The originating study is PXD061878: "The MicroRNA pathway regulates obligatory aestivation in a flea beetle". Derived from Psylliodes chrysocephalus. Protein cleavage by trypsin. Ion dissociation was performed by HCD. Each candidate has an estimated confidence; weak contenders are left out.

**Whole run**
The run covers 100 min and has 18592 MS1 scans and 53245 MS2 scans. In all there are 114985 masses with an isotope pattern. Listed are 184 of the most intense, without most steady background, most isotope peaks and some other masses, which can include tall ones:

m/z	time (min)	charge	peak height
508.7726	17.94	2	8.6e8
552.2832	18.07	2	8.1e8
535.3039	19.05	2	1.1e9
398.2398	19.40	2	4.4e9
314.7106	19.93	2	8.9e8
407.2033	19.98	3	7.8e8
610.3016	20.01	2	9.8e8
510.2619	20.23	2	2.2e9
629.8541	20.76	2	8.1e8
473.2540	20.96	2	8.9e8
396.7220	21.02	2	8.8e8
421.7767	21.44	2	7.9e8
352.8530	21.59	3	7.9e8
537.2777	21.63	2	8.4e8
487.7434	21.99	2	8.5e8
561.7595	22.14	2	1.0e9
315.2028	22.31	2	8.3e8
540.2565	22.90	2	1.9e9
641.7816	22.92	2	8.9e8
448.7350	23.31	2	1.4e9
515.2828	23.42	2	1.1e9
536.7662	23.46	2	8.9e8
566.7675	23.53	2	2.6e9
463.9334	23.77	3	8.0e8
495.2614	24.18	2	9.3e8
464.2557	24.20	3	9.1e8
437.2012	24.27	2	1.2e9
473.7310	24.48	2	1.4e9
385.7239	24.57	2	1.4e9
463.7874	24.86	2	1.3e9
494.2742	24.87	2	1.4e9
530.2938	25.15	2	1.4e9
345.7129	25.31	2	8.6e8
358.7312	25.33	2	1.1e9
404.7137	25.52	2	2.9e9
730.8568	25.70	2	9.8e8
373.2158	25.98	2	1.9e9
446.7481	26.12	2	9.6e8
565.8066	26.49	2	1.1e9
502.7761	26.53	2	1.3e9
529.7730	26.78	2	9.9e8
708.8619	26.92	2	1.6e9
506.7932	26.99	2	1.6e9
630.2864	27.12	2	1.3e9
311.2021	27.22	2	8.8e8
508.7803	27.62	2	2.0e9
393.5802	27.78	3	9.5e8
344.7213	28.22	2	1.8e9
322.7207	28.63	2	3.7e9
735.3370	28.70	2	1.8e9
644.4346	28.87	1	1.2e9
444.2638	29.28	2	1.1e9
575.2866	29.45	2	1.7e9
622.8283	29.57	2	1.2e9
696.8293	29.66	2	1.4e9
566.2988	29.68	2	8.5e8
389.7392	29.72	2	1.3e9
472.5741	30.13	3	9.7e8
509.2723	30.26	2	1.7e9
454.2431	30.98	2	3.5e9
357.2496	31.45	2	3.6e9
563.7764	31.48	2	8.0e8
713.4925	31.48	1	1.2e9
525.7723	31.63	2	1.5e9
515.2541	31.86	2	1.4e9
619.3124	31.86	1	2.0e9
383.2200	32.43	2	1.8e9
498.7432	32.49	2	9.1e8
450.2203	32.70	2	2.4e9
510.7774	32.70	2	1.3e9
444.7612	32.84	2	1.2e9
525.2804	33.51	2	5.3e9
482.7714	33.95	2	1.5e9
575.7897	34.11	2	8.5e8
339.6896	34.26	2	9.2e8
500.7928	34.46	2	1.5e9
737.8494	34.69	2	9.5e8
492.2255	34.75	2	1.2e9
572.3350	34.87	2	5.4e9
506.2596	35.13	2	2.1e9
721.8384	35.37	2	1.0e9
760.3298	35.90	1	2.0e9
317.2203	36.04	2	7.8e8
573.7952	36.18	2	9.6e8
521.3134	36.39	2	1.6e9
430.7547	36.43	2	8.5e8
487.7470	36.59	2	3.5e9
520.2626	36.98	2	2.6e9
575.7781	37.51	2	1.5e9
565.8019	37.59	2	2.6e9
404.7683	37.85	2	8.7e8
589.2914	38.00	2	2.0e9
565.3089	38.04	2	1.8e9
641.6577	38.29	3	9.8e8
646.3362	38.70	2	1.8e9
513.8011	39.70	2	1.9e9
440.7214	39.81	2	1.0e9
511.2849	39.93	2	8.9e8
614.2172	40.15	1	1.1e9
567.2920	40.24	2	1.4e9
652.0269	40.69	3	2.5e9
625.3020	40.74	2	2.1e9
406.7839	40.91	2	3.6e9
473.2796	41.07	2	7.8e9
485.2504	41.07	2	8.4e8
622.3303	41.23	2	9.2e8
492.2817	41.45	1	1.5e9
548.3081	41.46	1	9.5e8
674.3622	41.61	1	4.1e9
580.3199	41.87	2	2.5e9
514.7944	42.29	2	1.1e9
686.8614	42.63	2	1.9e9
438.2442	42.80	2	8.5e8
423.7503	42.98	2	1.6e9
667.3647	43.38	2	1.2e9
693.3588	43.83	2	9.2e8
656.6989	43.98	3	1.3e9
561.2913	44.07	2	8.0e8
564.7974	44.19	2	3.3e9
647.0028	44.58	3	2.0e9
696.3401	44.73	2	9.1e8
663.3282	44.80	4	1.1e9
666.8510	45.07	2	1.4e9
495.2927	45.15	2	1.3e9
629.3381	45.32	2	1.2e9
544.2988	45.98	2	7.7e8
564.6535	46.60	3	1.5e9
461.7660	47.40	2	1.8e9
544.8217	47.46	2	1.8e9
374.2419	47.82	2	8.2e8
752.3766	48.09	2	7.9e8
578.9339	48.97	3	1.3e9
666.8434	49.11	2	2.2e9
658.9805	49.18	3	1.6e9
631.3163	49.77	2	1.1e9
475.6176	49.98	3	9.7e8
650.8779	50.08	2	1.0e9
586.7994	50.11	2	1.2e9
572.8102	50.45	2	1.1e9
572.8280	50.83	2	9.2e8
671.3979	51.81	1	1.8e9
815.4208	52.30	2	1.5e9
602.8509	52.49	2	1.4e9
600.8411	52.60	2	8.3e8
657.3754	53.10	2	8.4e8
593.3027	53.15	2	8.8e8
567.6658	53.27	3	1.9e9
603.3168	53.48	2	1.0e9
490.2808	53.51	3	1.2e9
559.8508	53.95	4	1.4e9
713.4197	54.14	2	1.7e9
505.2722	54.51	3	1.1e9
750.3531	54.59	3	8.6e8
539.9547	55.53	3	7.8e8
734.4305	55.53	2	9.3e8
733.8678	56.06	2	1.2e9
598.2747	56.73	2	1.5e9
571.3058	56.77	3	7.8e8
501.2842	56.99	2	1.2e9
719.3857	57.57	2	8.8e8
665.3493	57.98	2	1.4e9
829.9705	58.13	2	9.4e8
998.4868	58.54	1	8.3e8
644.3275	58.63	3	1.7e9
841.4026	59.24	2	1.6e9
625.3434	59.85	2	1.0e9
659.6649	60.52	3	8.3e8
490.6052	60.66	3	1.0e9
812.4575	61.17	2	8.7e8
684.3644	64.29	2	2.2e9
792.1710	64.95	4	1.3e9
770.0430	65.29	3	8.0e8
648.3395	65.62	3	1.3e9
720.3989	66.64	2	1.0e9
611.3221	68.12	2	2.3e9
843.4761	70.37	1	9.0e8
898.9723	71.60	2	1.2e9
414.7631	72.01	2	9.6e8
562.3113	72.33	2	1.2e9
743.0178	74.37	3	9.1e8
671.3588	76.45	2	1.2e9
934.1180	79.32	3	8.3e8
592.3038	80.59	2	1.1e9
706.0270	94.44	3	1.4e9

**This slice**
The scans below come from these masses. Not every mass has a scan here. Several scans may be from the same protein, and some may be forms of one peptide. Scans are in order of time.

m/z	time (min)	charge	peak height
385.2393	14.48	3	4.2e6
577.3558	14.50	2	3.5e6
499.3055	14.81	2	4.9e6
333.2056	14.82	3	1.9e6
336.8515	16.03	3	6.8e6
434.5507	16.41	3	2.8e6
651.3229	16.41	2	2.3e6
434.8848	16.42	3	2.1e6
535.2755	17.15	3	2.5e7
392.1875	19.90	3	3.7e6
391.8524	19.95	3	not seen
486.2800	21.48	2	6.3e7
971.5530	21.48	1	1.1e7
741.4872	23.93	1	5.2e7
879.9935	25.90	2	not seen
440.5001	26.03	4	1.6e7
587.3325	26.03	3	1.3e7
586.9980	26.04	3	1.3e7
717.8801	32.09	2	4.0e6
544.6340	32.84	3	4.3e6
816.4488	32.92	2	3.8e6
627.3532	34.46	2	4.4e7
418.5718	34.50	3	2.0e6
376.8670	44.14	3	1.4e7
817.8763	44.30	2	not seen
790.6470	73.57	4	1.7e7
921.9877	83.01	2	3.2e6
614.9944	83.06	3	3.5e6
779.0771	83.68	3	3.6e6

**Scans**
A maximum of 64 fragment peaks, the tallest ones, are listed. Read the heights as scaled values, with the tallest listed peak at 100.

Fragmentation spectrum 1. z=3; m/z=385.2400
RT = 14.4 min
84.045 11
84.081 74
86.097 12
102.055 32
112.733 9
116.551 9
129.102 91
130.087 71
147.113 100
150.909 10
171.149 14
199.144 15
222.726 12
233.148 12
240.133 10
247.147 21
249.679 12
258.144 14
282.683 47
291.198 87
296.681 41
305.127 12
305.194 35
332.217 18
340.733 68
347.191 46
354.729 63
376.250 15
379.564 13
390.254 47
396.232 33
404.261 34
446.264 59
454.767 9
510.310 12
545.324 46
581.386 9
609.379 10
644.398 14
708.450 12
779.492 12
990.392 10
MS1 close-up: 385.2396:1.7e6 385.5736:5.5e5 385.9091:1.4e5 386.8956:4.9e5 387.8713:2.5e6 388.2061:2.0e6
Identified fragments:
- 147.113: y1 +K
- 347.191: y3 +AE
- 446.264: y4 +V
- 545.324: y5 +V
- 644.398: y6 +V
- 510.310: b4
- 609.379: b5 +V
- 305.194: b5^2+
- 708.450: b6 +V
- 354.729: b6^2+
- 404.261: b7^2+ +V
- 129.102: y1-H2O
- 130.087: y1-NH3
- 258.144: y2-H2O
- 247.147: b4-NH3^2+
- 296.681: b5-NH3^2+
- 581.386: a5
- 379.564: prec-NH3^3+
- 171.149: int(VV-CO)
- 199.144: int(VV)
- 84.045: Imm-E-H2O
- 84.081: Imm-K-NH3
- 102.055: Imm-E
Likeliest peptide: RKPQVVVAEK (99%)
Protein: Uncharacterized protein (PSYICH_LOCUS10826, A0A9P0CZT8)

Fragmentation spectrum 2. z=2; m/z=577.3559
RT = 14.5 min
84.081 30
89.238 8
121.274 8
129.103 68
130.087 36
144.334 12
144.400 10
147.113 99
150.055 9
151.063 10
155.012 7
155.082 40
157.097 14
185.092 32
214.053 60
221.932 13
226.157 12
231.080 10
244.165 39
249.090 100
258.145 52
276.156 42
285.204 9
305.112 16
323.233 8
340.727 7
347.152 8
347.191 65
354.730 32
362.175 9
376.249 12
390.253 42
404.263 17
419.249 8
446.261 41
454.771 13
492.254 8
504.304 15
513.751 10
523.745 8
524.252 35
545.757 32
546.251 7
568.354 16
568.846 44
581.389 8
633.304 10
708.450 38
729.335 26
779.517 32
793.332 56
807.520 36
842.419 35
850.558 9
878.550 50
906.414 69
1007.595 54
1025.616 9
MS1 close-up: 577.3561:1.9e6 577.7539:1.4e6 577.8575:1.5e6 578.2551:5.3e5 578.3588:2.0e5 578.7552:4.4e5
The same neutral mass as scan 1, at another charge and at about the same time. Recurring here: that scan's b6, b6^2+, b7^2+, y1, y3 and y4.
Identified fragments:
- 147.113: y1 +K
- 276.156: y2 +E
- 347.191: y3 +A
- 446.261: y4 +V
- 285.204: b2 +RK
- 708.450: b6
- 354.730: b6^2+
- 807.520: b7 +V
- 404.263: b7^2+
- 878.550: b8 +A
- 1007.595: b9 +E
- 504.304: b9^2+
- 129.103: y1-H2O
- 130.087: y1-NH3
- 258.145: y2-H2O
- 850.558: a8
- 568.354: prec-H2O^2+
- 568.846: prec-NH3^2+
- 84.081: Imm-K-NH3
Likeliest peptide: RKPQVVVAEK (98%)
Protein: Uncharacterized protein (PSYICH_LOCUS10826, A0A9P0CZT8)
Probable second peptide in the scan: TM(ox)IC(cam)QNM(ox)PK, 2+, precursor 577.75. Ions: y2 244.165, b2 249.090, b3 362.175, y5 633.304, y6 793.332, y7 906.414

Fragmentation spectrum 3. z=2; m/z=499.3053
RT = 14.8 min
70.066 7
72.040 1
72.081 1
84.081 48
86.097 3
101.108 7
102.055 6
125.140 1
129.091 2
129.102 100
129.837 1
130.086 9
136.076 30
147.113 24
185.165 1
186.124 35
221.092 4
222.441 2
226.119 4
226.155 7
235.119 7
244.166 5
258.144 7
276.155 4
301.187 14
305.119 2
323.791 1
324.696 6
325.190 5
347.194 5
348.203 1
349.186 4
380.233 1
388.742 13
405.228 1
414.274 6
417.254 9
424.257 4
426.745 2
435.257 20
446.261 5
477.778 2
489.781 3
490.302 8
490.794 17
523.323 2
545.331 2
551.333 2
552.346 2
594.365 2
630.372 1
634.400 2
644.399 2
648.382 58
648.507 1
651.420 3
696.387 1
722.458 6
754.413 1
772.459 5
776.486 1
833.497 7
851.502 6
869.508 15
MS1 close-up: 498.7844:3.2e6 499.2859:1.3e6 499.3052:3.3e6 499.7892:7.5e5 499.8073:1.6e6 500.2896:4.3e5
Compared with scan 2, the neutral mass is about 156.10 Da lighter. The peaks in common include scan 2's y1, y2, y3 and y4. Moved by the same mass: that scan's b6 to 552.346 (b5 here), b7 to 651.420 (b6 here), b8 to 722.458 (b7 here), b9 to 851.502 (b8 here).
Identified fragments:
- 147.113: y1 +K
- 276.155: y2 +E
- 347.194: y3 +A
- 446.261: y4 +V
- 545.331: y5 +V
- 644.399: y6 +V
- 772.459: y7 +Q
- 869.508: y8 +P
- 435.257: y8^2+
- 226.155: b2 +KP
- 552.346: b5 +QVV
- 651.420: b6 +V
- 722.458: b7 +A
- 851.502: b8 +E
- 129.102: y1-H2O
- 130.086: y1-NH3
- 258.144: y2-H2O
- 426.745: y8-NH3^2+
- 634.400: b6-NH3
- 833.497: b8-H2O
- 417.254: b8-H2O^2+
- 101.108: a1
- 490.302: prec-H2O^2+
- 490.794: prec-NH3^2+
- 325.190: int(PQV)
- 424.257: int(PQVV)
- 523.323: int(PQVVV)
- 594.365: int(PQVVVA)
- 70.066: Imm-P
- 72.081: Imm-V
- 84.081: Imm-K-NH3
- 102.055: Imm-E
Likeliest peptide: KPQVVVAEK (99%)
Protein: Uncharacterized protein (PSYICH_LOCUS10826, A0A9P0CZT8)

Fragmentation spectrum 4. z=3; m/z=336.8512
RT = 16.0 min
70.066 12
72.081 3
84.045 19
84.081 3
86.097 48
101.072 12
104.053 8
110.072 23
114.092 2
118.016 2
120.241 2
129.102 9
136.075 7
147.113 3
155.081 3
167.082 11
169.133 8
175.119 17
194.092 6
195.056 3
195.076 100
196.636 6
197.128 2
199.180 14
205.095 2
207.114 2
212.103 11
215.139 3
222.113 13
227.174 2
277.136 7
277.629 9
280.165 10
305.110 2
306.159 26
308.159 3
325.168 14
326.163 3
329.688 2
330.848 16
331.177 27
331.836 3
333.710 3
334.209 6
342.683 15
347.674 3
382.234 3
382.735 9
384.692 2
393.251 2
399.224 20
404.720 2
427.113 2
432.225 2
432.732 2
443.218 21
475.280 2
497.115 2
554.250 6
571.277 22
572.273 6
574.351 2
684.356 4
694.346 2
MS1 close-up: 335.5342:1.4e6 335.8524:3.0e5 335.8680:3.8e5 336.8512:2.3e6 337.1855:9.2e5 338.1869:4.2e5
Identified fragments: no assignments
Likeliest peptide: no confident match

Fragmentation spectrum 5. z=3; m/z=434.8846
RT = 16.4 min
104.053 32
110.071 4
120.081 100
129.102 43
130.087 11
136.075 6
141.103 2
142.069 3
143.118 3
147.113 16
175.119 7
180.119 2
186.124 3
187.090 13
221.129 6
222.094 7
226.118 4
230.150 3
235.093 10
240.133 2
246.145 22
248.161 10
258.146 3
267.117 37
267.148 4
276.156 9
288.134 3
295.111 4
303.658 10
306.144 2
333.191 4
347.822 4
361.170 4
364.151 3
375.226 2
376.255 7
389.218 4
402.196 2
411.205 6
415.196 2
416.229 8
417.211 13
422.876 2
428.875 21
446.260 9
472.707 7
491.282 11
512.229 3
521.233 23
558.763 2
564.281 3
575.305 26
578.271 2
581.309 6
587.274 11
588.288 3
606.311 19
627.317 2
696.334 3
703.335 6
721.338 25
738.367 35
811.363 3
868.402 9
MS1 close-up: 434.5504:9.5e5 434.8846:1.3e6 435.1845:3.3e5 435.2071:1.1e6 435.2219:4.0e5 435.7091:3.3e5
Identified fragments:
- 147.113: y1 +K
- 248.161: y2 +T
- 376.255: y3 +K
- 491.282: y4 +D
- 246.145: y4^2+
- 606.311: y5 +D
- 303.658: y5^2+
- 721.338: y6 +D
- 361.170: y6^2+
- 868.402: y7 +F
- 558.763: y9^2+ +TF
- 587.274: y10^2+ +G
- 186.124: b2 +KG
- 581.309: b5 +TFF
- 696.334: b6 +D
- 811.363: b7 +D
- 578.271: b10^2+ +DKT
- 129.102: y1-H2O
- 130.087: y1-NH3
- 230.150: y2-H2O
- 180.119: y3-NH3^2+
- 416.229: b4-H2O
- 417.211: b4-NH3
- 564.281: b5-NH3
- 428.875: prec-NH3^3+
- 288.134: int(GTF-H2O)
- 306.144: int(GTF)
- 120.081: Imm-F
Likeliest peptide: KGTFFDDDKTK via the M+1 peak (99%)
Protein: Uncharacterized protein (PSYICH_LOCUS10826, A0A9P0CZT8)

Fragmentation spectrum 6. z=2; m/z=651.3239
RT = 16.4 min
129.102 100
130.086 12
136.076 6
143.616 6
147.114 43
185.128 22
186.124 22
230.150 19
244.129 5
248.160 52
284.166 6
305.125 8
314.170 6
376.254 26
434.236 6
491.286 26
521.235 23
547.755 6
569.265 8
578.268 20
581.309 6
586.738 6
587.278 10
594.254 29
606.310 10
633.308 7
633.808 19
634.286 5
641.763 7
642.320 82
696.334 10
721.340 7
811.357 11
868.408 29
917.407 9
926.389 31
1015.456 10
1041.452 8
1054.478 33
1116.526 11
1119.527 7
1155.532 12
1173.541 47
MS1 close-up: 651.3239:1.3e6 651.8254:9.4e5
Identified fragments:
- 147.114: y1 +K
- 248.160: y2 +T
- 376.254: y3 +K
- 491.286: y4 +D
- 606.310: y5 +D
- 721.340: y6 +D
- 868.408: y7 +F
- 1015.456: y8 +F
- 1116.526: y9 +T
- 1173.541: y10 +G
- 587.278: y10^2+
- 186.124: b2 +KG
- 434.236: b4 +TF
- 581.309: b5 +F
- 696.334: b6 +D
- 811.357: b7 +D
- 926.389: b8 +D
- 1054.478: b9 +K
- 1155.532: b10 +T
- 578.268: b10^2+
- 129.102: y1-H2O
- 130.086: y1-NH3
- 230.150: y2-H2O
- 569.265: b10-H2O^2+
- 642.320: prec-H2O^2+
- 244.129: int(DK)
Likeliest peptide: KGTFFDDDKTK (99%)
Protein: Uncharacterized protein (PSYICH_LOCUS10826, A0A9P0CZT8)

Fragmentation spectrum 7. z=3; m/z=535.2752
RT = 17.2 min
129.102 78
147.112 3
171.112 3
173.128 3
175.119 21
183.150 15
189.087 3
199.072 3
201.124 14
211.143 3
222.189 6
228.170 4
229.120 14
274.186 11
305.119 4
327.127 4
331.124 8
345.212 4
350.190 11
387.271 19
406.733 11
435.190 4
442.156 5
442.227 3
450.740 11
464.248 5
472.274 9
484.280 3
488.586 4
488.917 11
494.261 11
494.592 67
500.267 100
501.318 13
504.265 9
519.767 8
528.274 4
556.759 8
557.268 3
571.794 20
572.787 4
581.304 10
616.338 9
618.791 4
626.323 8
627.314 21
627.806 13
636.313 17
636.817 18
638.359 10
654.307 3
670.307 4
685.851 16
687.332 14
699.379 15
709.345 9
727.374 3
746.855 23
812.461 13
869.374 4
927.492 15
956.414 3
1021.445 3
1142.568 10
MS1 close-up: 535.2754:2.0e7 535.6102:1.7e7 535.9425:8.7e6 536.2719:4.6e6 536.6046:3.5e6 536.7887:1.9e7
Identified fragments: no assignments
Likeliest peptide: no reliable match

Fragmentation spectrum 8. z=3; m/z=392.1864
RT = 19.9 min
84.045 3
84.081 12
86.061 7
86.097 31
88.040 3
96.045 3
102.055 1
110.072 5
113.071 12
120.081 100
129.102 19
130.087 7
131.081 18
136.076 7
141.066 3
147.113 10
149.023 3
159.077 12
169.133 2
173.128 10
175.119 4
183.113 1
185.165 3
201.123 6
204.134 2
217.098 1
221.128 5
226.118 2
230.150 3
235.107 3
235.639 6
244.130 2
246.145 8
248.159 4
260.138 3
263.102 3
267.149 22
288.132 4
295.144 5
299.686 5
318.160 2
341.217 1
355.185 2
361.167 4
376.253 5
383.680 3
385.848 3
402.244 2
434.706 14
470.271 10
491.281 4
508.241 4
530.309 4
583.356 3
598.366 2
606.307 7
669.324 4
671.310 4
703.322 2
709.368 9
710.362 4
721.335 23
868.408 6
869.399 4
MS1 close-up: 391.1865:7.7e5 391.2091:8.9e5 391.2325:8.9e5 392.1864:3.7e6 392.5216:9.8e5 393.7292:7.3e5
Identified fragments:
- 147.113: y1 +K
- 248.159: y2 +T
- 376.253: y3 +K
- 491.281: y4 +D
- 246.145: y4^2+
- 606.307: y5 +D
- 721.335: y6 +D
- 361.167: y6^2+
- 868.408: y7 +F
- 434.706: y7^2+
- 508.241: y8^2+ +F
- 159.077: b2 +GT
- 129.102: y1-H2O
- 130.087: y1-NH3
- 230.150: y2-H2O
- 295.144: y5-NH3^2+
- 703.322: y6-H2O
- 141.066: b2-H2O
- 288.132: b3-H2O
- 131.081: a2
- 385.848: prec-H2O^3+
- 235.107: int(FD-CO)
- 244.130: int(DK)
- 263.102: int(FD)
- 84.081: Imm-K-NH3
- 88.040: Imm-D
- 120.081: Imm-F
Likeliest peptide: GTFFDDDKTK via the M+1 peak (99%)
Protein: Uncharacterized protein (PSYICH_LOCUS10826, A0A9P0CZT8)

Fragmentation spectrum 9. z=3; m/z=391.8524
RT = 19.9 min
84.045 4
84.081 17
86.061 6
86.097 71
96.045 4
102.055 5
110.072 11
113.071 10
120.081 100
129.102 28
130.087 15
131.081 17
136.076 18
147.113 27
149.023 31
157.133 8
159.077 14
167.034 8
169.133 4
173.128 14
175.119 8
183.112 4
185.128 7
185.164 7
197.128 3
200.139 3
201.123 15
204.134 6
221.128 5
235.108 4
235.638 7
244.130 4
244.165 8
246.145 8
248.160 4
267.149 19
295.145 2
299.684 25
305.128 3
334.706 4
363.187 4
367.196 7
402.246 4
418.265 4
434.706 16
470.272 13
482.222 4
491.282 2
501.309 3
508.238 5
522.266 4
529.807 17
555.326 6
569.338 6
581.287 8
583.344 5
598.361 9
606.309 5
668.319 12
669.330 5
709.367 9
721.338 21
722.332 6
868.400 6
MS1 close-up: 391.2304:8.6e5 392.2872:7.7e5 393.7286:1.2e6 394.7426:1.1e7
Against scan 6, this peptide measures about 128.10 Da lighter. Shared peaks include that scan's y1, y2, y4, y5, y6 and y7.
Identified fragments:
- 147.113: y1 +K
- 248.160: y2 +T
- 491.282: y4 +DK
- 246.145: y4^2+
- 606.309: y5 +D
- 721.338: y6 +D
- 868.400: y7 +F
- 434.706: y7^2+
- 508.238: y8^2+ +F
- 159.077: b2 +GT
- 129.102: y1-H2O
- 130.087: y1-NH3
- 295.145: y5-NH3^2+
- 131.081: a2
- 84.081: Imm-K-NH3
- 120.081: Imm-F
Likeliest peptide: GTFFDDDKTK (98%)
Protein: Uncharacterized protein (PSYICH_LOCUS10826, A0A9P0CZT8)

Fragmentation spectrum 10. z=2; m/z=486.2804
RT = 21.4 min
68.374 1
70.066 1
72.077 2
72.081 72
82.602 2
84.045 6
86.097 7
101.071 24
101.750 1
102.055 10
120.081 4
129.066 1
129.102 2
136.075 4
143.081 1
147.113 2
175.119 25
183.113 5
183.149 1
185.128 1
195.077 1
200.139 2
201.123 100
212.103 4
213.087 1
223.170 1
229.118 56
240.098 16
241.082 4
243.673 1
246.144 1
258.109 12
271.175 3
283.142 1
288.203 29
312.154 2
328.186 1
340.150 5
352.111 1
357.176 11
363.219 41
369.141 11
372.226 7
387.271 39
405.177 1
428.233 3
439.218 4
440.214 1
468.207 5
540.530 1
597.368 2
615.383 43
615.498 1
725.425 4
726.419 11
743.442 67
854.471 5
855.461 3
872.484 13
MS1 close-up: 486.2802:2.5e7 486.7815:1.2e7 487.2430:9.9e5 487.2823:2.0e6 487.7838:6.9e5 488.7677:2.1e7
Identified fragments:
- 175.119: y1 +R
- 288.203: y2 +I
- 387.271: y3 +V
- 243.673: y4^2+ +V
- 615.383: y5 +E
- 743.442: y6 +Q
- 372.226: y6^2+
- 872.484: y7 +E
- 229.118: b2 +VE
- 357.176: b3 +Q
- 271.175: y2-NH3
- 597.368: y5-H2O
- 725.425: y6-H2O
- 726.419: y6-NH3
- 363.219: y6-H2O^2+
- 854.471: y7-H2O
- 855.461: y7-NH3
- 428.233: y7-NH3^2+
- 340.150: b3-NH3
- 468.207: b4-H2O
- 201.123: a2
- 240.098: int(EQ-H2O)
- 258.109: int(EQ)
- 328.186: int(EVV)
- 72.081: Imm-V
- 84.045: Imm-E-H2O
- 86.097: Imm-L/I
- 101.071: Imm-Q
- 102.055: Imm-E
Likeliest peptide: VEQEVVIR (99%)
Protein: Uncharacterized protein (PSYICH_LOCUS10826, A0A9P0CZT8)

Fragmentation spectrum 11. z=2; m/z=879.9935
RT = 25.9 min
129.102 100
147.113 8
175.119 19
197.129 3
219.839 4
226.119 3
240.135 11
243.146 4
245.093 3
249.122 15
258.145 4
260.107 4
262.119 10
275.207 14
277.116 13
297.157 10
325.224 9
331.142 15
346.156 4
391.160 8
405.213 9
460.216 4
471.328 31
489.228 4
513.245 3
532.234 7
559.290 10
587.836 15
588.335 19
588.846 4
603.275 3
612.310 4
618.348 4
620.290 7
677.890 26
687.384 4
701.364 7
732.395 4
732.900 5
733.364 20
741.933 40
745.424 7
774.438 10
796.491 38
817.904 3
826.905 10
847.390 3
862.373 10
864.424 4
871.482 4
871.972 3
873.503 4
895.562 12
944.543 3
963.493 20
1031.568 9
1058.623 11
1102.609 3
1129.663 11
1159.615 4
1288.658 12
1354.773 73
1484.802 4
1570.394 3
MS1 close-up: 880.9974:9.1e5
Identified fragments:
- 147.113: y1 +K
- 275.207: y2 +K
- 471.328: y4 +PV
- 796.491: y7 +PVE
- 895.562: y8 +V
- 1058.623: y9 +Y
- 1129.663: y10 +A
- 1354.773: y12 +PQ
- 677.890: y12^2+
- 741.933: y13^2+ +K
- 277.116: b2 +FE
- 405.213: b3 +K
- 701.364: b6 +PQA
- 864.424: b7 +Y
- 963.493: b8 +V
- 1159.615: b10 +PV
- 1288.658: b11 +E
- 129.102: y1-H2O
- 612.310: b5-H2O
- 847.390: b7-NH3
- 249.122: a2
- 871.482: prec-NH3^2+
- 197.129: int(VP)
- 226.119: int(PQ)
- 240.135: int(EK-H2O)
- 258.145: int(EK)
- 297.157: int(PQA)
- 325.224: int(PVK)
- 460.216: int(PQAY)
- 559.290: int(PQAYV)
Likeliest peptide: FEKPQAYVPVEPVKK (99%)
Protein: Uncharacterized protein (PSYICH_LOCUS10826, A0A9P0CZT8)

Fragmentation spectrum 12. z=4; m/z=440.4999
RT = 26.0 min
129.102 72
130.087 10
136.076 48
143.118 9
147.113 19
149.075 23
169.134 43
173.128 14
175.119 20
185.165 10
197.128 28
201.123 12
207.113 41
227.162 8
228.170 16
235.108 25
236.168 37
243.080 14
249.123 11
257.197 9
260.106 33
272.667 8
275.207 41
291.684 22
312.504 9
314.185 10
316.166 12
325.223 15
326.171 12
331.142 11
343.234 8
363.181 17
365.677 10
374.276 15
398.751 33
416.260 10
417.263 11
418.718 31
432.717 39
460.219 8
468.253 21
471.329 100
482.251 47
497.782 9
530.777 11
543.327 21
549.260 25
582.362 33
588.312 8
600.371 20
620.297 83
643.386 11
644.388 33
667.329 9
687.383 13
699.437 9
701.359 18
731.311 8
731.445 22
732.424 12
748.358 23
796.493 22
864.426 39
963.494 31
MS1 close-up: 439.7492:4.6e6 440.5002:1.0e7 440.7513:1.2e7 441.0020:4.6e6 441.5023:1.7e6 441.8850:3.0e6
The same neutral mass as scan 11, at another charge and at about the same time. Shared peaks include that scan's b6, b7, b8, y1, y2, y4 and y7.
Identified fragments:
- 147.113: y1 +K
- 275.207: y2 +K
- 374.276: y3 +V
- 471.329: y4 +P
- 236.168: y4^2+
- 600.371: y5 +E
- 699.437: y6 +V
- 796.493: y7 +P
- 398.751: y7^2+
- 701.359: b6
- 864.426: b7 +Y
- 432.717: b7^2+
- 963.494: b8 +V
- 482.251: b8^2+
- 530.777: b9^2+ +P
- 129.102: y1-H2O
- 130.087: y1-NH3
- 257.197: y2-H2O
- 582.362: y5-H2O
- 291.684: y5-H2O^2+
- 249.123: a2
- 169.134: int(VP-CO)
- 197.128: int(VP)
- 207.113: int(AY-CO)
- 228.170: int(VK)
- 235.108: int(AY)
- 325.223: int(PVK)
- 326.171: int(PVE)
- 460.219: int(PQAY)
- 136.076: Imm-Y
Likeliest peptide: FEKPQAYVPVEPVKK (99%)
Protein: Uncharacterized protein (PSYICH_LOCUS10826, A0A9P0CZT8)

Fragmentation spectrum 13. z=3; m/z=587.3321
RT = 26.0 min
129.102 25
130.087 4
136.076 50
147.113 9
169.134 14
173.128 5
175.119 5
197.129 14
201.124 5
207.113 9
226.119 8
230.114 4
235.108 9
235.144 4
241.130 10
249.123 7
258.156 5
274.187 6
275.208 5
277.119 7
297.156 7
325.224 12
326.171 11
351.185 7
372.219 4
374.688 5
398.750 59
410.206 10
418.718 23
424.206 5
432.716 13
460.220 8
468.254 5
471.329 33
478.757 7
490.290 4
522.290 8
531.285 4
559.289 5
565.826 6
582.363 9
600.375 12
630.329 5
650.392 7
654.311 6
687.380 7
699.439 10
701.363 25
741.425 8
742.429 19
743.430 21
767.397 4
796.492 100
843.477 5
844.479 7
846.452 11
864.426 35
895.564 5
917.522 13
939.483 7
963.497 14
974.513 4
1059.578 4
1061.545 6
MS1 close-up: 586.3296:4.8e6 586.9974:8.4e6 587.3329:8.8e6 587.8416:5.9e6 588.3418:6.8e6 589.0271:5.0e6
Identified fragments:
- 147.113: y1 +K
- 275.208: y2 +K
- 471.329: y4 +PV
- 600.375: y5 +E
- 699.439: y6 +V
- 796.492: y7 +P
- 398.750: y7^2+
- 895.564: y8 +V
- 277.119: b2 +FE
- 630.329: b5 +KPQ
- 701.363: b6 +A
- 351.185: b6^2+
- 864.426: b7 +Y
- 432.716: b7^2+
- 963.497: b8 +V
- 129.102: y1-H2O
- 130.087: y1-NH3
- 582.363: y5-H2O
- 424.206: b7-NH3^2+
- 249.123: a2
- 169.134: int(VP-CO)
- 197.129: int(VP)
- 207.113: int(AY-CO)
- 226.119: int(PQ)
- 235.108: int(AY)
- 297.156: int(PQA)
- 325.224: int(PVK)
- 326.171: int(PVE)
- 460.220: int(PQAY)
- 522.290: int(PVEPV)
- 559.289: int(PQAYV)
- 650.392: int(PVEPVK)
- 136.076: Imm-Y
Likeliest peptide: FEKPQAYVPVEPVKK via the M+1 peak (99%)
Protein: Uncharacterized protein (PSYICH_LOCUS10826, A0A9P0CZT8)

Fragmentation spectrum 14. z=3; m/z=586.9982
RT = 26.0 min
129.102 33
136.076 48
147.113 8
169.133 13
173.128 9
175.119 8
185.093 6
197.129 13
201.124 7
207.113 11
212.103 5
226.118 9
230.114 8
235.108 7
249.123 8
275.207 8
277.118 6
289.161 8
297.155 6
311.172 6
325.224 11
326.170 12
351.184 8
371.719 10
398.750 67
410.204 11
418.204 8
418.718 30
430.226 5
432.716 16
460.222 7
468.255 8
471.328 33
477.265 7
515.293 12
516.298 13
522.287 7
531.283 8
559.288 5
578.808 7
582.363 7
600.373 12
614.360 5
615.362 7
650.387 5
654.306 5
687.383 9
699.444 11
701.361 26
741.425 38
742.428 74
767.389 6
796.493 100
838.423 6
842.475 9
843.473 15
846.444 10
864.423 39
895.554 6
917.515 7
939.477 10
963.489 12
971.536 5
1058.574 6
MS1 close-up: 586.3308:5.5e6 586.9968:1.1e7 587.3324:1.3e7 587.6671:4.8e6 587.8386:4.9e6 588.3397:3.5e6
Same neutral mass as scan 11, in a different charge state and at about the same time. Recurring here: that scan's b6, b7, b8, y1, y2, y4, y7 and y8.
Identified fragments:
- 147.113: y1 +K
- 275.207: y2 +K
- 471.328: y4 +PV
- 600.373: y5 +E
- 699.444: y6 +V
- 796.493: y7 +P
- 398.750: y7^2+
- 895.554: y8 +V
- 277.118: b2 +FE
- 701.361: b6
- 351.184: b6^2+
- 864.423: b7 +Y
- 432.716: b7^2+
- 963.489: b8 +V
- 129.102: y1-H2O
- 582.363: y5-H2O
- 249.123: a2
- 169.133: int(VP-CO)
- 197.129: int(VP)
- 207.113: int(AY-CO)
- 226.118: int(PQ)
- 235.108: int(AY)
- 297.155: int(PQA)
- 325.224: int(PVK)
- 326.170: int(PVE)
- 460.222: int(PQAY)
- 559.288: int(PQAYV)
- 650.387: int(PVEPVK)
- 136.076: Imm-Y
Likeliest peptide: FEKPQAYVPVEPVKK (99%)
Protein: Uncharacterized protein (PSYICH_LOCUS10826, A0A9P0CZT8)

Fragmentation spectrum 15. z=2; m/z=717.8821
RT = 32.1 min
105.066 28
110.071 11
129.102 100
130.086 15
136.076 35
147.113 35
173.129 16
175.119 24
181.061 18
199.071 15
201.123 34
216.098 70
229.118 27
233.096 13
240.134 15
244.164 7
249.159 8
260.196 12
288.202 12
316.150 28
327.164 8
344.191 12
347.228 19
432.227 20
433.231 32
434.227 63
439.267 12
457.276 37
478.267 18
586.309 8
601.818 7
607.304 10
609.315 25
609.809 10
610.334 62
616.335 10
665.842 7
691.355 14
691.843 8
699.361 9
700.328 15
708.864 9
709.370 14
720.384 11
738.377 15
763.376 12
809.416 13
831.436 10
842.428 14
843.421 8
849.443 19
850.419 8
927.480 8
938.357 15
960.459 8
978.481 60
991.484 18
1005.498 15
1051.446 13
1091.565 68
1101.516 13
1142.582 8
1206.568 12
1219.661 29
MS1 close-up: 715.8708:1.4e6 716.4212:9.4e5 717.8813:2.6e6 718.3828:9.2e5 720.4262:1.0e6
Identified fragments:
- 147.113: y1 +K
- 260.196: y2 +I
- 347.228: y3 +S
- 478.267: y4 +M
- 607.304: y5 +E
- 720.384: y6 +L
- 849.443: y7 +E
- 978.481: y8 +E
- 1091.565: y9 +L
- 1219.661: y10 +K
- 610.334: y10^2+
- 216.098: b2 +SQ
- 344.191: b3 +K
- 457.276: b4 +L
- 129.102: y1-H2O
- 130.086: y1-NH3
- 831.436: y7-H2O
- 960.459: y8-H2O
- 601.818: y10-NH3^2+
- 665.842: y11-NH3^2+
- 199.071: b2-NH3
- 327.164: b3-NH3
- 439.267: b4-H2O
- 708.864: prec-H2O^2+
- 709.370: prec-NH3^2+
- 173.129: int(SI-CO)
- 201.123: int(SI)
Likeliest peptide: SQKLEELEMSIK (99%)
Protein: Uncharacterized protein (PSYICH_LOCUS10826, A0A9P0CZT8)
Probable second peptide in the scan: ERFEDC(cam)TLYEAPDHLEK, 3+, precursor 717.99. Ions: y6 738.377, y7 809.416, b8 1051.446, y9 1101.516

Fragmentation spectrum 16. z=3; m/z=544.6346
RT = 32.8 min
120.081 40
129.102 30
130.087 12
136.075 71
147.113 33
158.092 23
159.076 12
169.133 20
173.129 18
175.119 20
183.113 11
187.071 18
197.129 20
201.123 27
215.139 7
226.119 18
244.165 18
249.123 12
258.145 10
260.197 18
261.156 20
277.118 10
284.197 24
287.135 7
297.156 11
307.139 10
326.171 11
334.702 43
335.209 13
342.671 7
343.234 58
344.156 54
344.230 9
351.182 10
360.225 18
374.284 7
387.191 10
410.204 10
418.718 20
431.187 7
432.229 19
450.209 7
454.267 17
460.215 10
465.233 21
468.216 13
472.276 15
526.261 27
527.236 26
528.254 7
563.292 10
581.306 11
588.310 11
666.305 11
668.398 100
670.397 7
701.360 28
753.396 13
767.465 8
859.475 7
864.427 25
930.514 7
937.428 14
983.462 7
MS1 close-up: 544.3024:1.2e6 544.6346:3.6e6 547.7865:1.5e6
Identified fragments:
- 147.113: y1 +K
- 343.234: y3 +PV
- 472.276: y4 +E
- 668.398: y6 +PV
- 334.702: y6^2+
- 767.465: y7 +V
- 277.118: b2 +FE
- 701.360: b6
- 351.182: b6^2+
- 864.427: b7 +Y
- 129.102: y1-H2O
- 130.087: y1-NH3
- 454.267: y4-H2O
- 342.671: b6-NH3^2+
- 249.123: a2
- 169.133: int(VP-CO)
- 197.129: int(VP)
- 226.119: int(PQ)
- 258.145: int(EK)
- 297.156: int(PQA)
- 326.171: int(PVE)
- 460.215: int(PQAY)
- 120.081: Imm-F
- 136.075: Imm-Y
Likeliest peptide: FEKPQAYVPVEPVK via the M+1 peak (99%)
Protein: Uncharacterized protein (PSYICH_LOCUS10826, A0A9P0CZT8)

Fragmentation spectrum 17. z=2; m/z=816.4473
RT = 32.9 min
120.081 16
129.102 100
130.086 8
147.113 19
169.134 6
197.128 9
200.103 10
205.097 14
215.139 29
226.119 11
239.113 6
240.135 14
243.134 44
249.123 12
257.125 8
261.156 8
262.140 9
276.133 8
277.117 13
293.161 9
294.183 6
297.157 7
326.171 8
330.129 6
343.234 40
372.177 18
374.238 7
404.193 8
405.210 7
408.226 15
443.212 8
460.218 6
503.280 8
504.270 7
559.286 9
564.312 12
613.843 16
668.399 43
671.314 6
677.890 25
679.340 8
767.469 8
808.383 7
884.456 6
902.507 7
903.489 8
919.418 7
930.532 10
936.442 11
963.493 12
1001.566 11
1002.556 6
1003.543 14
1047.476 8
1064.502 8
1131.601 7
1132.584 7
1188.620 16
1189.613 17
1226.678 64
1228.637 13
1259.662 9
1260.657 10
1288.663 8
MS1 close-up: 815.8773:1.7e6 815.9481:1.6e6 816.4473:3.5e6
Identified fragments:
- 147.113: y1 +K
- 343.234: y3 +PV
- 668.399: y6 +PVE
- 767.469: y7 +V
- 930.532: y8 +Y
- 1001.566: y9 +A
- 1226.678: y11 +PQ
- 613.843: y11^2+
- 677.890: y12^2+ +K
- 277.117: b2 +FE
- 405.210: b3 +K
- 963.493: b8
- 1288.663: b11 +PVE
- 129.102: y1-H2O
- 130.086: y1-NH3
- 249.123: a2
- 1260.657: a11
- 297.157: int(PQA)
- 326.171: int(PVE)
- 460.218: int(PQAY)
- 559.286: int(PQAYV)
- 120.081: Imm-F
Likeliest peptide: FEKPQAYVPVEPVK via the M+1 peak (99%)
Protein: Uncharacterized protein (PSYICH_LOCUS10826, A0A9P0CZT8)

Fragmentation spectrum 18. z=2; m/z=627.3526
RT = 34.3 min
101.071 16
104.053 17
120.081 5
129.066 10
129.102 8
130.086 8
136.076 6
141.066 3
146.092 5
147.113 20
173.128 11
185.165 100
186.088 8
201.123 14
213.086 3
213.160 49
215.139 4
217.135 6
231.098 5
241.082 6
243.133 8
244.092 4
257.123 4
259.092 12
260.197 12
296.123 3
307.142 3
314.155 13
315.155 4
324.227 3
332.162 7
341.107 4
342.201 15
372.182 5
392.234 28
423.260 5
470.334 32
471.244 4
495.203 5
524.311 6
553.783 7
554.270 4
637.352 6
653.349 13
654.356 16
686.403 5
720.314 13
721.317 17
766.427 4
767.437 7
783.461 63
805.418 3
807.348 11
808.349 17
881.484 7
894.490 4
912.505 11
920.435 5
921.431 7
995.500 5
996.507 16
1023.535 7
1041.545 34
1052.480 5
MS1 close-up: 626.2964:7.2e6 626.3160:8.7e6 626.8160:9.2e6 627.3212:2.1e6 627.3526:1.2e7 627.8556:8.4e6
Identified fragments:
- 147.113: y1 +K
- 260.197: y2 +I
- 470.334: y4 +PL
- 686.403: y6 +SE
- 783.461: y7 +P
- 392.234: y7^2+
- 912.505: y8 +E
- 1041.545: y9 +E
- 213.160: b2 +VI
- 342.201: b3 +E
- 471.244: b4 +E
- 129.102: y1-H2O
- 130.086: y1-NH3
- 766.427: y7-NH3
- 894.490: y8-H2O
- 1023.535: y9-H2O
- 185.165: a2
- 215.139: int(IE-CO)
- 231.098: int(EE-CO)
- 241.082: int(EE-H2O)
- 243.133: int(IE)
- 259.092: int(EE)
- 324.227: int(PLI)
- 637.352: int(PSEPLI)
Likeliest peptide: VIEEPSEPLIK (99%)
Protein: Uncharacterized protein (PSYICH_LOCUS10826, A0A9P0CZT8)
Probable second peptide in the scan: LSMLSPQGMC(cam)K, 2+, precursor 626.30. Ions: b2 201.123, y2 307.142, b3 332.162, y4 495.203, y6 720.314, y7 807.348, y8 920.435

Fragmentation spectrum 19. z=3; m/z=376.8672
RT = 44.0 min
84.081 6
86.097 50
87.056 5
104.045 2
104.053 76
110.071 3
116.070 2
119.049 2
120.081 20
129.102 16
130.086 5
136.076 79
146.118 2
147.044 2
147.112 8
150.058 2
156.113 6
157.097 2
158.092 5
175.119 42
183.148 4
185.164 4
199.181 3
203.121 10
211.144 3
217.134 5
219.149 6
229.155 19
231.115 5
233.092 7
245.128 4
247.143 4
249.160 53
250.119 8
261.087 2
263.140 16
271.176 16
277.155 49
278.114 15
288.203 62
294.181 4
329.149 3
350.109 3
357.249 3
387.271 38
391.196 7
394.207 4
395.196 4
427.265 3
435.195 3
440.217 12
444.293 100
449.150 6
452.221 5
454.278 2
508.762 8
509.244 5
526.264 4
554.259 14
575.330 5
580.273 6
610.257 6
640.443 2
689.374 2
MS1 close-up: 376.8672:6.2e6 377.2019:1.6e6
Identified fragments: no assignments
Likeliest peptide: none found

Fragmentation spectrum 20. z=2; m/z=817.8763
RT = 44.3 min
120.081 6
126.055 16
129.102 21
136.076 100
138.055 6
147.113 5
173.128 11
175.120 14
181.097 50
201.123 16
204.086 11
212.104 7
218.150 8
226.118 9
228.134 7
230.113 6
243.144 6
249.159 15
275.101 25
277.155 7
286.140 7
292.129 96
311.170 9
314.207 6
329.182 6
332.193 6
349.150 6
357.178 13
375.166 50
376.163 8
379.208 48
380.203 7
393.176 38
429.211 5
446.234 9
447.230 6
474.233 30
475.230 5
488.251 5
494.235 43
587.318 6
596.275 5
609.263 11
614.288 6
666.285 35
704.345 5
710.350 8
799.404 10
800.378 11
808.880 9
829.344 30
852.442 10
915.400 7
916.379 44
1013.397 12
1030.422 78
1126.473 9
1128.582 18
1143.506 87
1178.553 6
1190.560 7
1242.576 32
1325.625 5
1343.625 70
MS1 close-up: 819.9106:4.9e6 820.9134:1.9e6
Identified fragments:
- 175.120: y1 +R
- 379.208: y3 +FG
- 494.235: y4 +D
- 609.263: y5 +N(deam)
- 666.285: y6 +G
- 829.344: y7 +Y
- 916.379: y8 +S
- 1030.422: y9 +N
- 1143.506: y10 +L
- 1242.576: y11 +V
- 1343.625: y12 +T
- 292.129: b2 +YQ
- 393.176: b3 +T
- 1013.397: y9-NH3
- 1126.473: y10-NH3
- 275.101: b2-NH3
- 375.166: b3-H2O
- 474.233: b4-H2O
- 587.318: b5-H2O
- 173.128: int(TV-CO)
- 201.123: int(TV)
- 212.104: int(QT-H2O)
- 228.134: int(LN)
- 230.113: int(QT)
- 311.170: int(QTV-H2O)
- 314.207: int(TVL)
- 329.182: int(QTV)
- 120.081: Imm-F
- 136.076: Imm-Y
Likeliest peptide: YQTVLNSYGN(deam)DFGR (99%)
Protein: Uncharacterized protein (PSYICH_LOCUS10826, A0A9P0CZT8)

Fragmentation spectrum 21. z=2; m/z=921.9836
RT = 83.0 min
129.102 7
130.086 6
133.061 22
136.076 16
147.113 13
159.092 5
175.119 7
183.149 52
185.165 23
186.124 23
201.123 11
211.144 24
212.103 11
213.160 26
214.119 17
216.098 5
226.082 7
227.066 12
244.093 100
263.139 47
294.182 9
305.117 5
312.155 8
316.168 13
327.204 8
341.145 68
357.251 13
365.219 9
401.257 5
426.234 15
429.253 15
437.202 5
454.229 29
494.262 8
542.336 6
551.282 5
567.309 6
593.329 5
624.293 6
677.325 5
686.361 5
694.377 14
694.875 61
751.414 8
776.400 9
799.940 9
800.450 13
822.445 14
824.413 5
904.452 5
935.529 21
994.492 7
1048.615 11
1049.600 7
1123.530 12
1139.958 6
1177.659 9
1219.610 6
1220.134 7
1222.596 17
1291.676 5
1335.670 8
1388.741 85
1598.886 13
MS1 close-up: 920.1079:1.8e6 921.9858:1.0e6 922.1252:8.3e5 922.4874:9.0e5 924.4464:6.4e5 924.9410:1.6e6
Identified fragments:
- 147.113: y1 +K
- 294.182: y2 +F
- 365.219: y3 +A
- 494.262: y4 +E
- 593.329: y5 +V
- 694.377: y6 +T
- 935.529: y8 +LQ
- 1388.741: y12
- 694.875: y12^2+
- 751.414: y13^2+ +L
- 1598.886: y14 +P
- 799.940: y14^2+
- 244.093: b2 +DQ
- 341.145: b3 +P
- 454.229: b4 +L
- 551.282: b5 +P
- 129.102: y1-H2O
- 130.086: y1-NH3
- 686.361: y12-NH3^2+
- 226.082: b2-H2O
- 227.066: b2-NH3
- 437.202: b4-NH3
- 216.098: a2
- 426.234: a4
- 183.149: int(PL-CO)
- 201.123: int(TV)
- 211.144: int(PL)
- 212.103: int(PN)
Likeliest peptide: DQPLPNEILQTVEAFK via the M+1 peak (99%)
Protein: Nucleoporin p58/p45 (PSYICH_LOCUS12075, A0A9P0D8Z7)

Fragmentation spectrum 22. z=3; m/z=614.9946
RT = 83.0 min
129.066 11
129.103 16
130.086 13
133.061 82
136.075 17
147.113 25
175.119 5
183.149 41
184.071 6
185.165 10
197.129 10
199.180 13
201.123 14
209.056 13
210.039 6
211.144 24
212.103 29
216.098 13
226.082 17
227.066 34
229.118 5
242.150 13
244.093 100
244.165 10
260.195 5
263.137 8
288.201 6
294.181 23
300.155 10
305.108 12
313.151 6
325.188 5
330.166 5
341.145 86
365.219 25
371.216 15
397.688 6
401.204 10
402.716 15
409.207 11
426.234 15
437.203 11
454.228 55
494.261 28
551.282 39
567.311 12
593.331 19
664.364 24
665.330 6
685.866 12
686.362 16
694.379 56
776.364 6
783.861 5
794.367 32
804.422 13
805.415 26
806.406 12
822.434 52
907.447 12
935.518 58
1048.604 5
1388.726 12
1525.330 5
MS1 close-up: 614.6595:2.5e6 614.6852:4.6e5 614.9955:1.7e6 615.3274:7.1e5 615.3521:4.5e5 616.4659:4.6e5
Identified fragments:
- 147.113: y1 +K
- 294.181: y2 +F
- 365.219: y3 +A
- 494.261: y4 +E
- 593.331: y5 +V
- 694.379: y6 +T
- 822.434: y7 +Q
- 935.518: y8 +L
- 1048.604: y9 +I
- 244.093: b2 +DQ
- 341.145: b3 +P
- 454.228: b4 +L
- 551.282: b5 +P
- 665.330: b6 +N
- 794.367: b7 +E
- 907.447: b8 +I
- 129.103: y1-H2O
- 130.086: y1-NH3
- 804.422: y7-H2O
- 805.415: y7-NH3
- 402.716: y7-H2O^2+
- 685.866: y12-H2O^2+
- 686.362: y12-NH3^2+
- 226.082: b2-H2O
- 227.066: b2-NH3
- 437.203: b4-NH3
- 776.364: b7-H2O
- 216.098: a2
- 313.151: a3
- 426.234: a4
- 183.149: int(PL-CO)
- 201.123: int(TV)
- 211.144: int(PL)
- 212.103: int(PN)
- 229.118: int(VE)
- 242.150: int(LQ)
- 300.155: int(VEA)
- 325.188: int(LPN)
- 330.166: int(TVE)
- 401.204: int(TVEA)
- 567.311: int(PNEIL)
- 664.364: int(PLPNEI)
Likeliest peptide: DQPLPNEILQTVEAFK via the M+1 peak (99%)
Protein: Nucleoporin p58/p45 (PSYICH_LOCUS12075, A0A9P0D8Z7)

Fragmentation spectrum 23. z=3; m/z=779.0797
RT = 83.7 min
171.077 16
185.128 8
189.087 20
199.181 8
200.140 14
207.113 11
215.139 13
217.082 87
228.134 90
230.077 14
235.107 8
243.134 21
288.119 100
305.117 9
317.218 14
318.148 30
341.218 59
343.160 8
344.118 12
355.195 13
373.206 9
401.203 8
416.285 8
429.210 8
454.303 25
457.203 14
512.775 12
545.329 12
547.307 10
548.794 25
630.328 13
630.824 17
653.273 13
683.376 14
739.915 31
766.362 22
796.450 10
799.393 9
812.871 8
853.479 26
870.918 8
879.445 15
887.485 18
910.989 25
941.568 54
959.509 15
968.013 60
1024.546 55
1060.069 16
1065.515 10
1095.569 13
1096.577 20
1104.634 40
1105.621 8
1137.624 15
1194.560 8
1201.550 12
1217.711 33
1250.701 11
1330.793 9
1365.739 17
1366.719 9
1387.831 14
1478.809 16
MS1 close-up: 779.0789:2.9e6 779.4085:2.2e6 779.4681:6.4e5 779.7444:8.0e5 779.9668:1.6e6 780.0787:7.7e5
Identified fragments:
- 317.218: y3 +GLK
- 416.285: y4 +V
- 545.329: y5 +E
- 887.485: y8 +NLD
- 1024.546: y9 +H
- 512.775: y9^2+
- 1137.624: y10 +L
- 1250.701: y11 +L
- 1365.739: y12 +D
- 683.376: y12^2+
- 1478.809: y13 +I
- 739.915: y13^2+
- 796.450: y14^2+ +I
- 853.479: y15^2+ +N
- 910.989: y16^2+ +D
- 968.013: y17^2+ +N
- 1060.069: y19^2+ +AL
- 217.082: b2 +TD
- 288.119: b3 +A
- 401.203: b4 +L
- 959.509: y17-NH3^2+
- 189.087: a2
- 373.206: a4
- 185.128: int(AL)
- 200.140: int(LN-CO)
- 228.134: int(LN)
- 230.077: int(ND)
- 341.218: int(NII)
- 343.160: int(LND)
- 344.118: int(NDN)
- 457.203: int(LNDN)
Likeliest peptide: TDALNDNIIDLLHNLDEVGLK (99%)
Protein: FAM21/CAPZIP domain-containing protein (PSYICH_LOCUS32, A0A9P0G4E1)

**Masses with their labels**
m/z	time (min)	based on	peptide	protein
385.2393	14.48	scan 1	RKPQVVVAEK	Uncharacterized protein (A0A9P0CZT8)
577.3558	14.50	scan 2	RKPQVVVAEK	Uncharacterized protein (A0A9P0CZT8)
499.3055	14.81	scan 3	KPQVVVAEK	Uncharacterized protein (A0A9P0CZT8)
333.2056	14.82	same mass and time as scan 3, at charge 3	KPQVVVAEK	Uncharacterized protein (A0A9P0CZT8)
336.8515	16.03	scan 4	unknown	-
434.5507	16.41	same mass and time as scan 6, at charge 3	KGTFFDDDKTK	Uncharacterized protein (A0A9P0CZT8)
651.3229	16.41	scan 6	KGTFFDDDKTK	Uncharacterized protein (A0A9P0CZT8)
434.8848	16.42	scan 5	KGTFFDDDKTK via the M+1 peak	Uncharacterized protein (A0A9P0CZT8)
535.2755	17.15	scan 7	unknown	-
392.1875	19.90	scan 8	GTFFDDDKTK via the M+1 peak	Uncharacterized protein (A0A9P0CZT8)
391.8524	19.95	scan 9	GTFFDDDKTK	Uncharacterized protein (A0A9P0CZT8)
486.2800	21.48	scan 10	VEQEVVIR	Uncharacterized protein (A0A9P0CZT8)
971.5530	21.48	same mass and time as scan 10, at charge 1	VEQEVVIR	Uncharacterized protein (A0A9P0CZT8)
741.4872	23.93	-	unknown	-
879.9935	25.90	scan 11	FEKPQAYVPVEPVKK	Uncharacterized protein (A0A9P0CZT8)
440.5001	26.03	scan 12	FEKPQAYVPVEPVKK	Uncharacterized protein (A0A9P0CZT8)
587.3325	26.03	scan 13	FEKPQAYVPVEPVKK via the M+1 peak	Uncharacterized protein (A0A9P0CZT8)
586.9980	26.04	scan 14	FEKPQAYVPVEPVKK	Uncharacterized protein (A0A9P0CZT8)
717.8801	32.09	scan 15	SQKLEELEMSIK	Uncharacterized protein (A0A9P0CZT8)
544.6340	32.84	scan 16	FEKPQAYVPVEPVK via the M+1 peak	Uncharacterized protein (A0A9P0CZT8)
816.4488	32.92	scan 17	FEKPQAYVPVEPVK via the M+1 peak	Uncharacterized protein (A0A9P0CZT8)
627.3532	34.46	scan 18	VIEEPSEPLIK	Uncharacterized protein (A0A9P0CZT8)
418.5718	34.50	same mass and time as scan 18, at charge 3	VIEEPSEPLIK	Uncharacterized protein (A0A9P0CZT8)
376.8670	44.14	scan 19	unknown	-
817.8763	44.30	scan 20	YQTVLNSYGN(deam)DFGR	Uncharacterized protein (A0A9P0CZT8)
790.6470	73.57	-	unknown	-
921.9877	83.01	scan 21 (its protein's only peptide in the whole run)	DQPLPNEILQTVEAFK via the M+1 peak	Nucleoporin p58/p45 (A0A9P0D8Z7) (rests on one peptide)
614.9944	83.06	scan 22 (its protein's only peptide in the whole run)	DQPLPNEILQTVEAFK via the M+1 peak	Nucleoporin p58/p45 (A0A9P0D8Z7) (rests on one peptide)
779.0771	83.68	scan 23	TDALNDNIIDLLHNLDEVGLK	FAM21/CAPZIP domain-containing protein (A0A9P0G4E1)

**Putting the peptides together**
- Scans 1, 2, 3, 5, 6, 8, 9, 10, 11, 12, 13, 14, 15, 16, 17, 18 and 20: 10 peptides of Uncharacterized protein (PSYICH_LOCUS10826, A0A9P0CZT8). These scans cover residues 447-454, 457-467, 472-481, 550-587 and 602-615 of its 617 residues.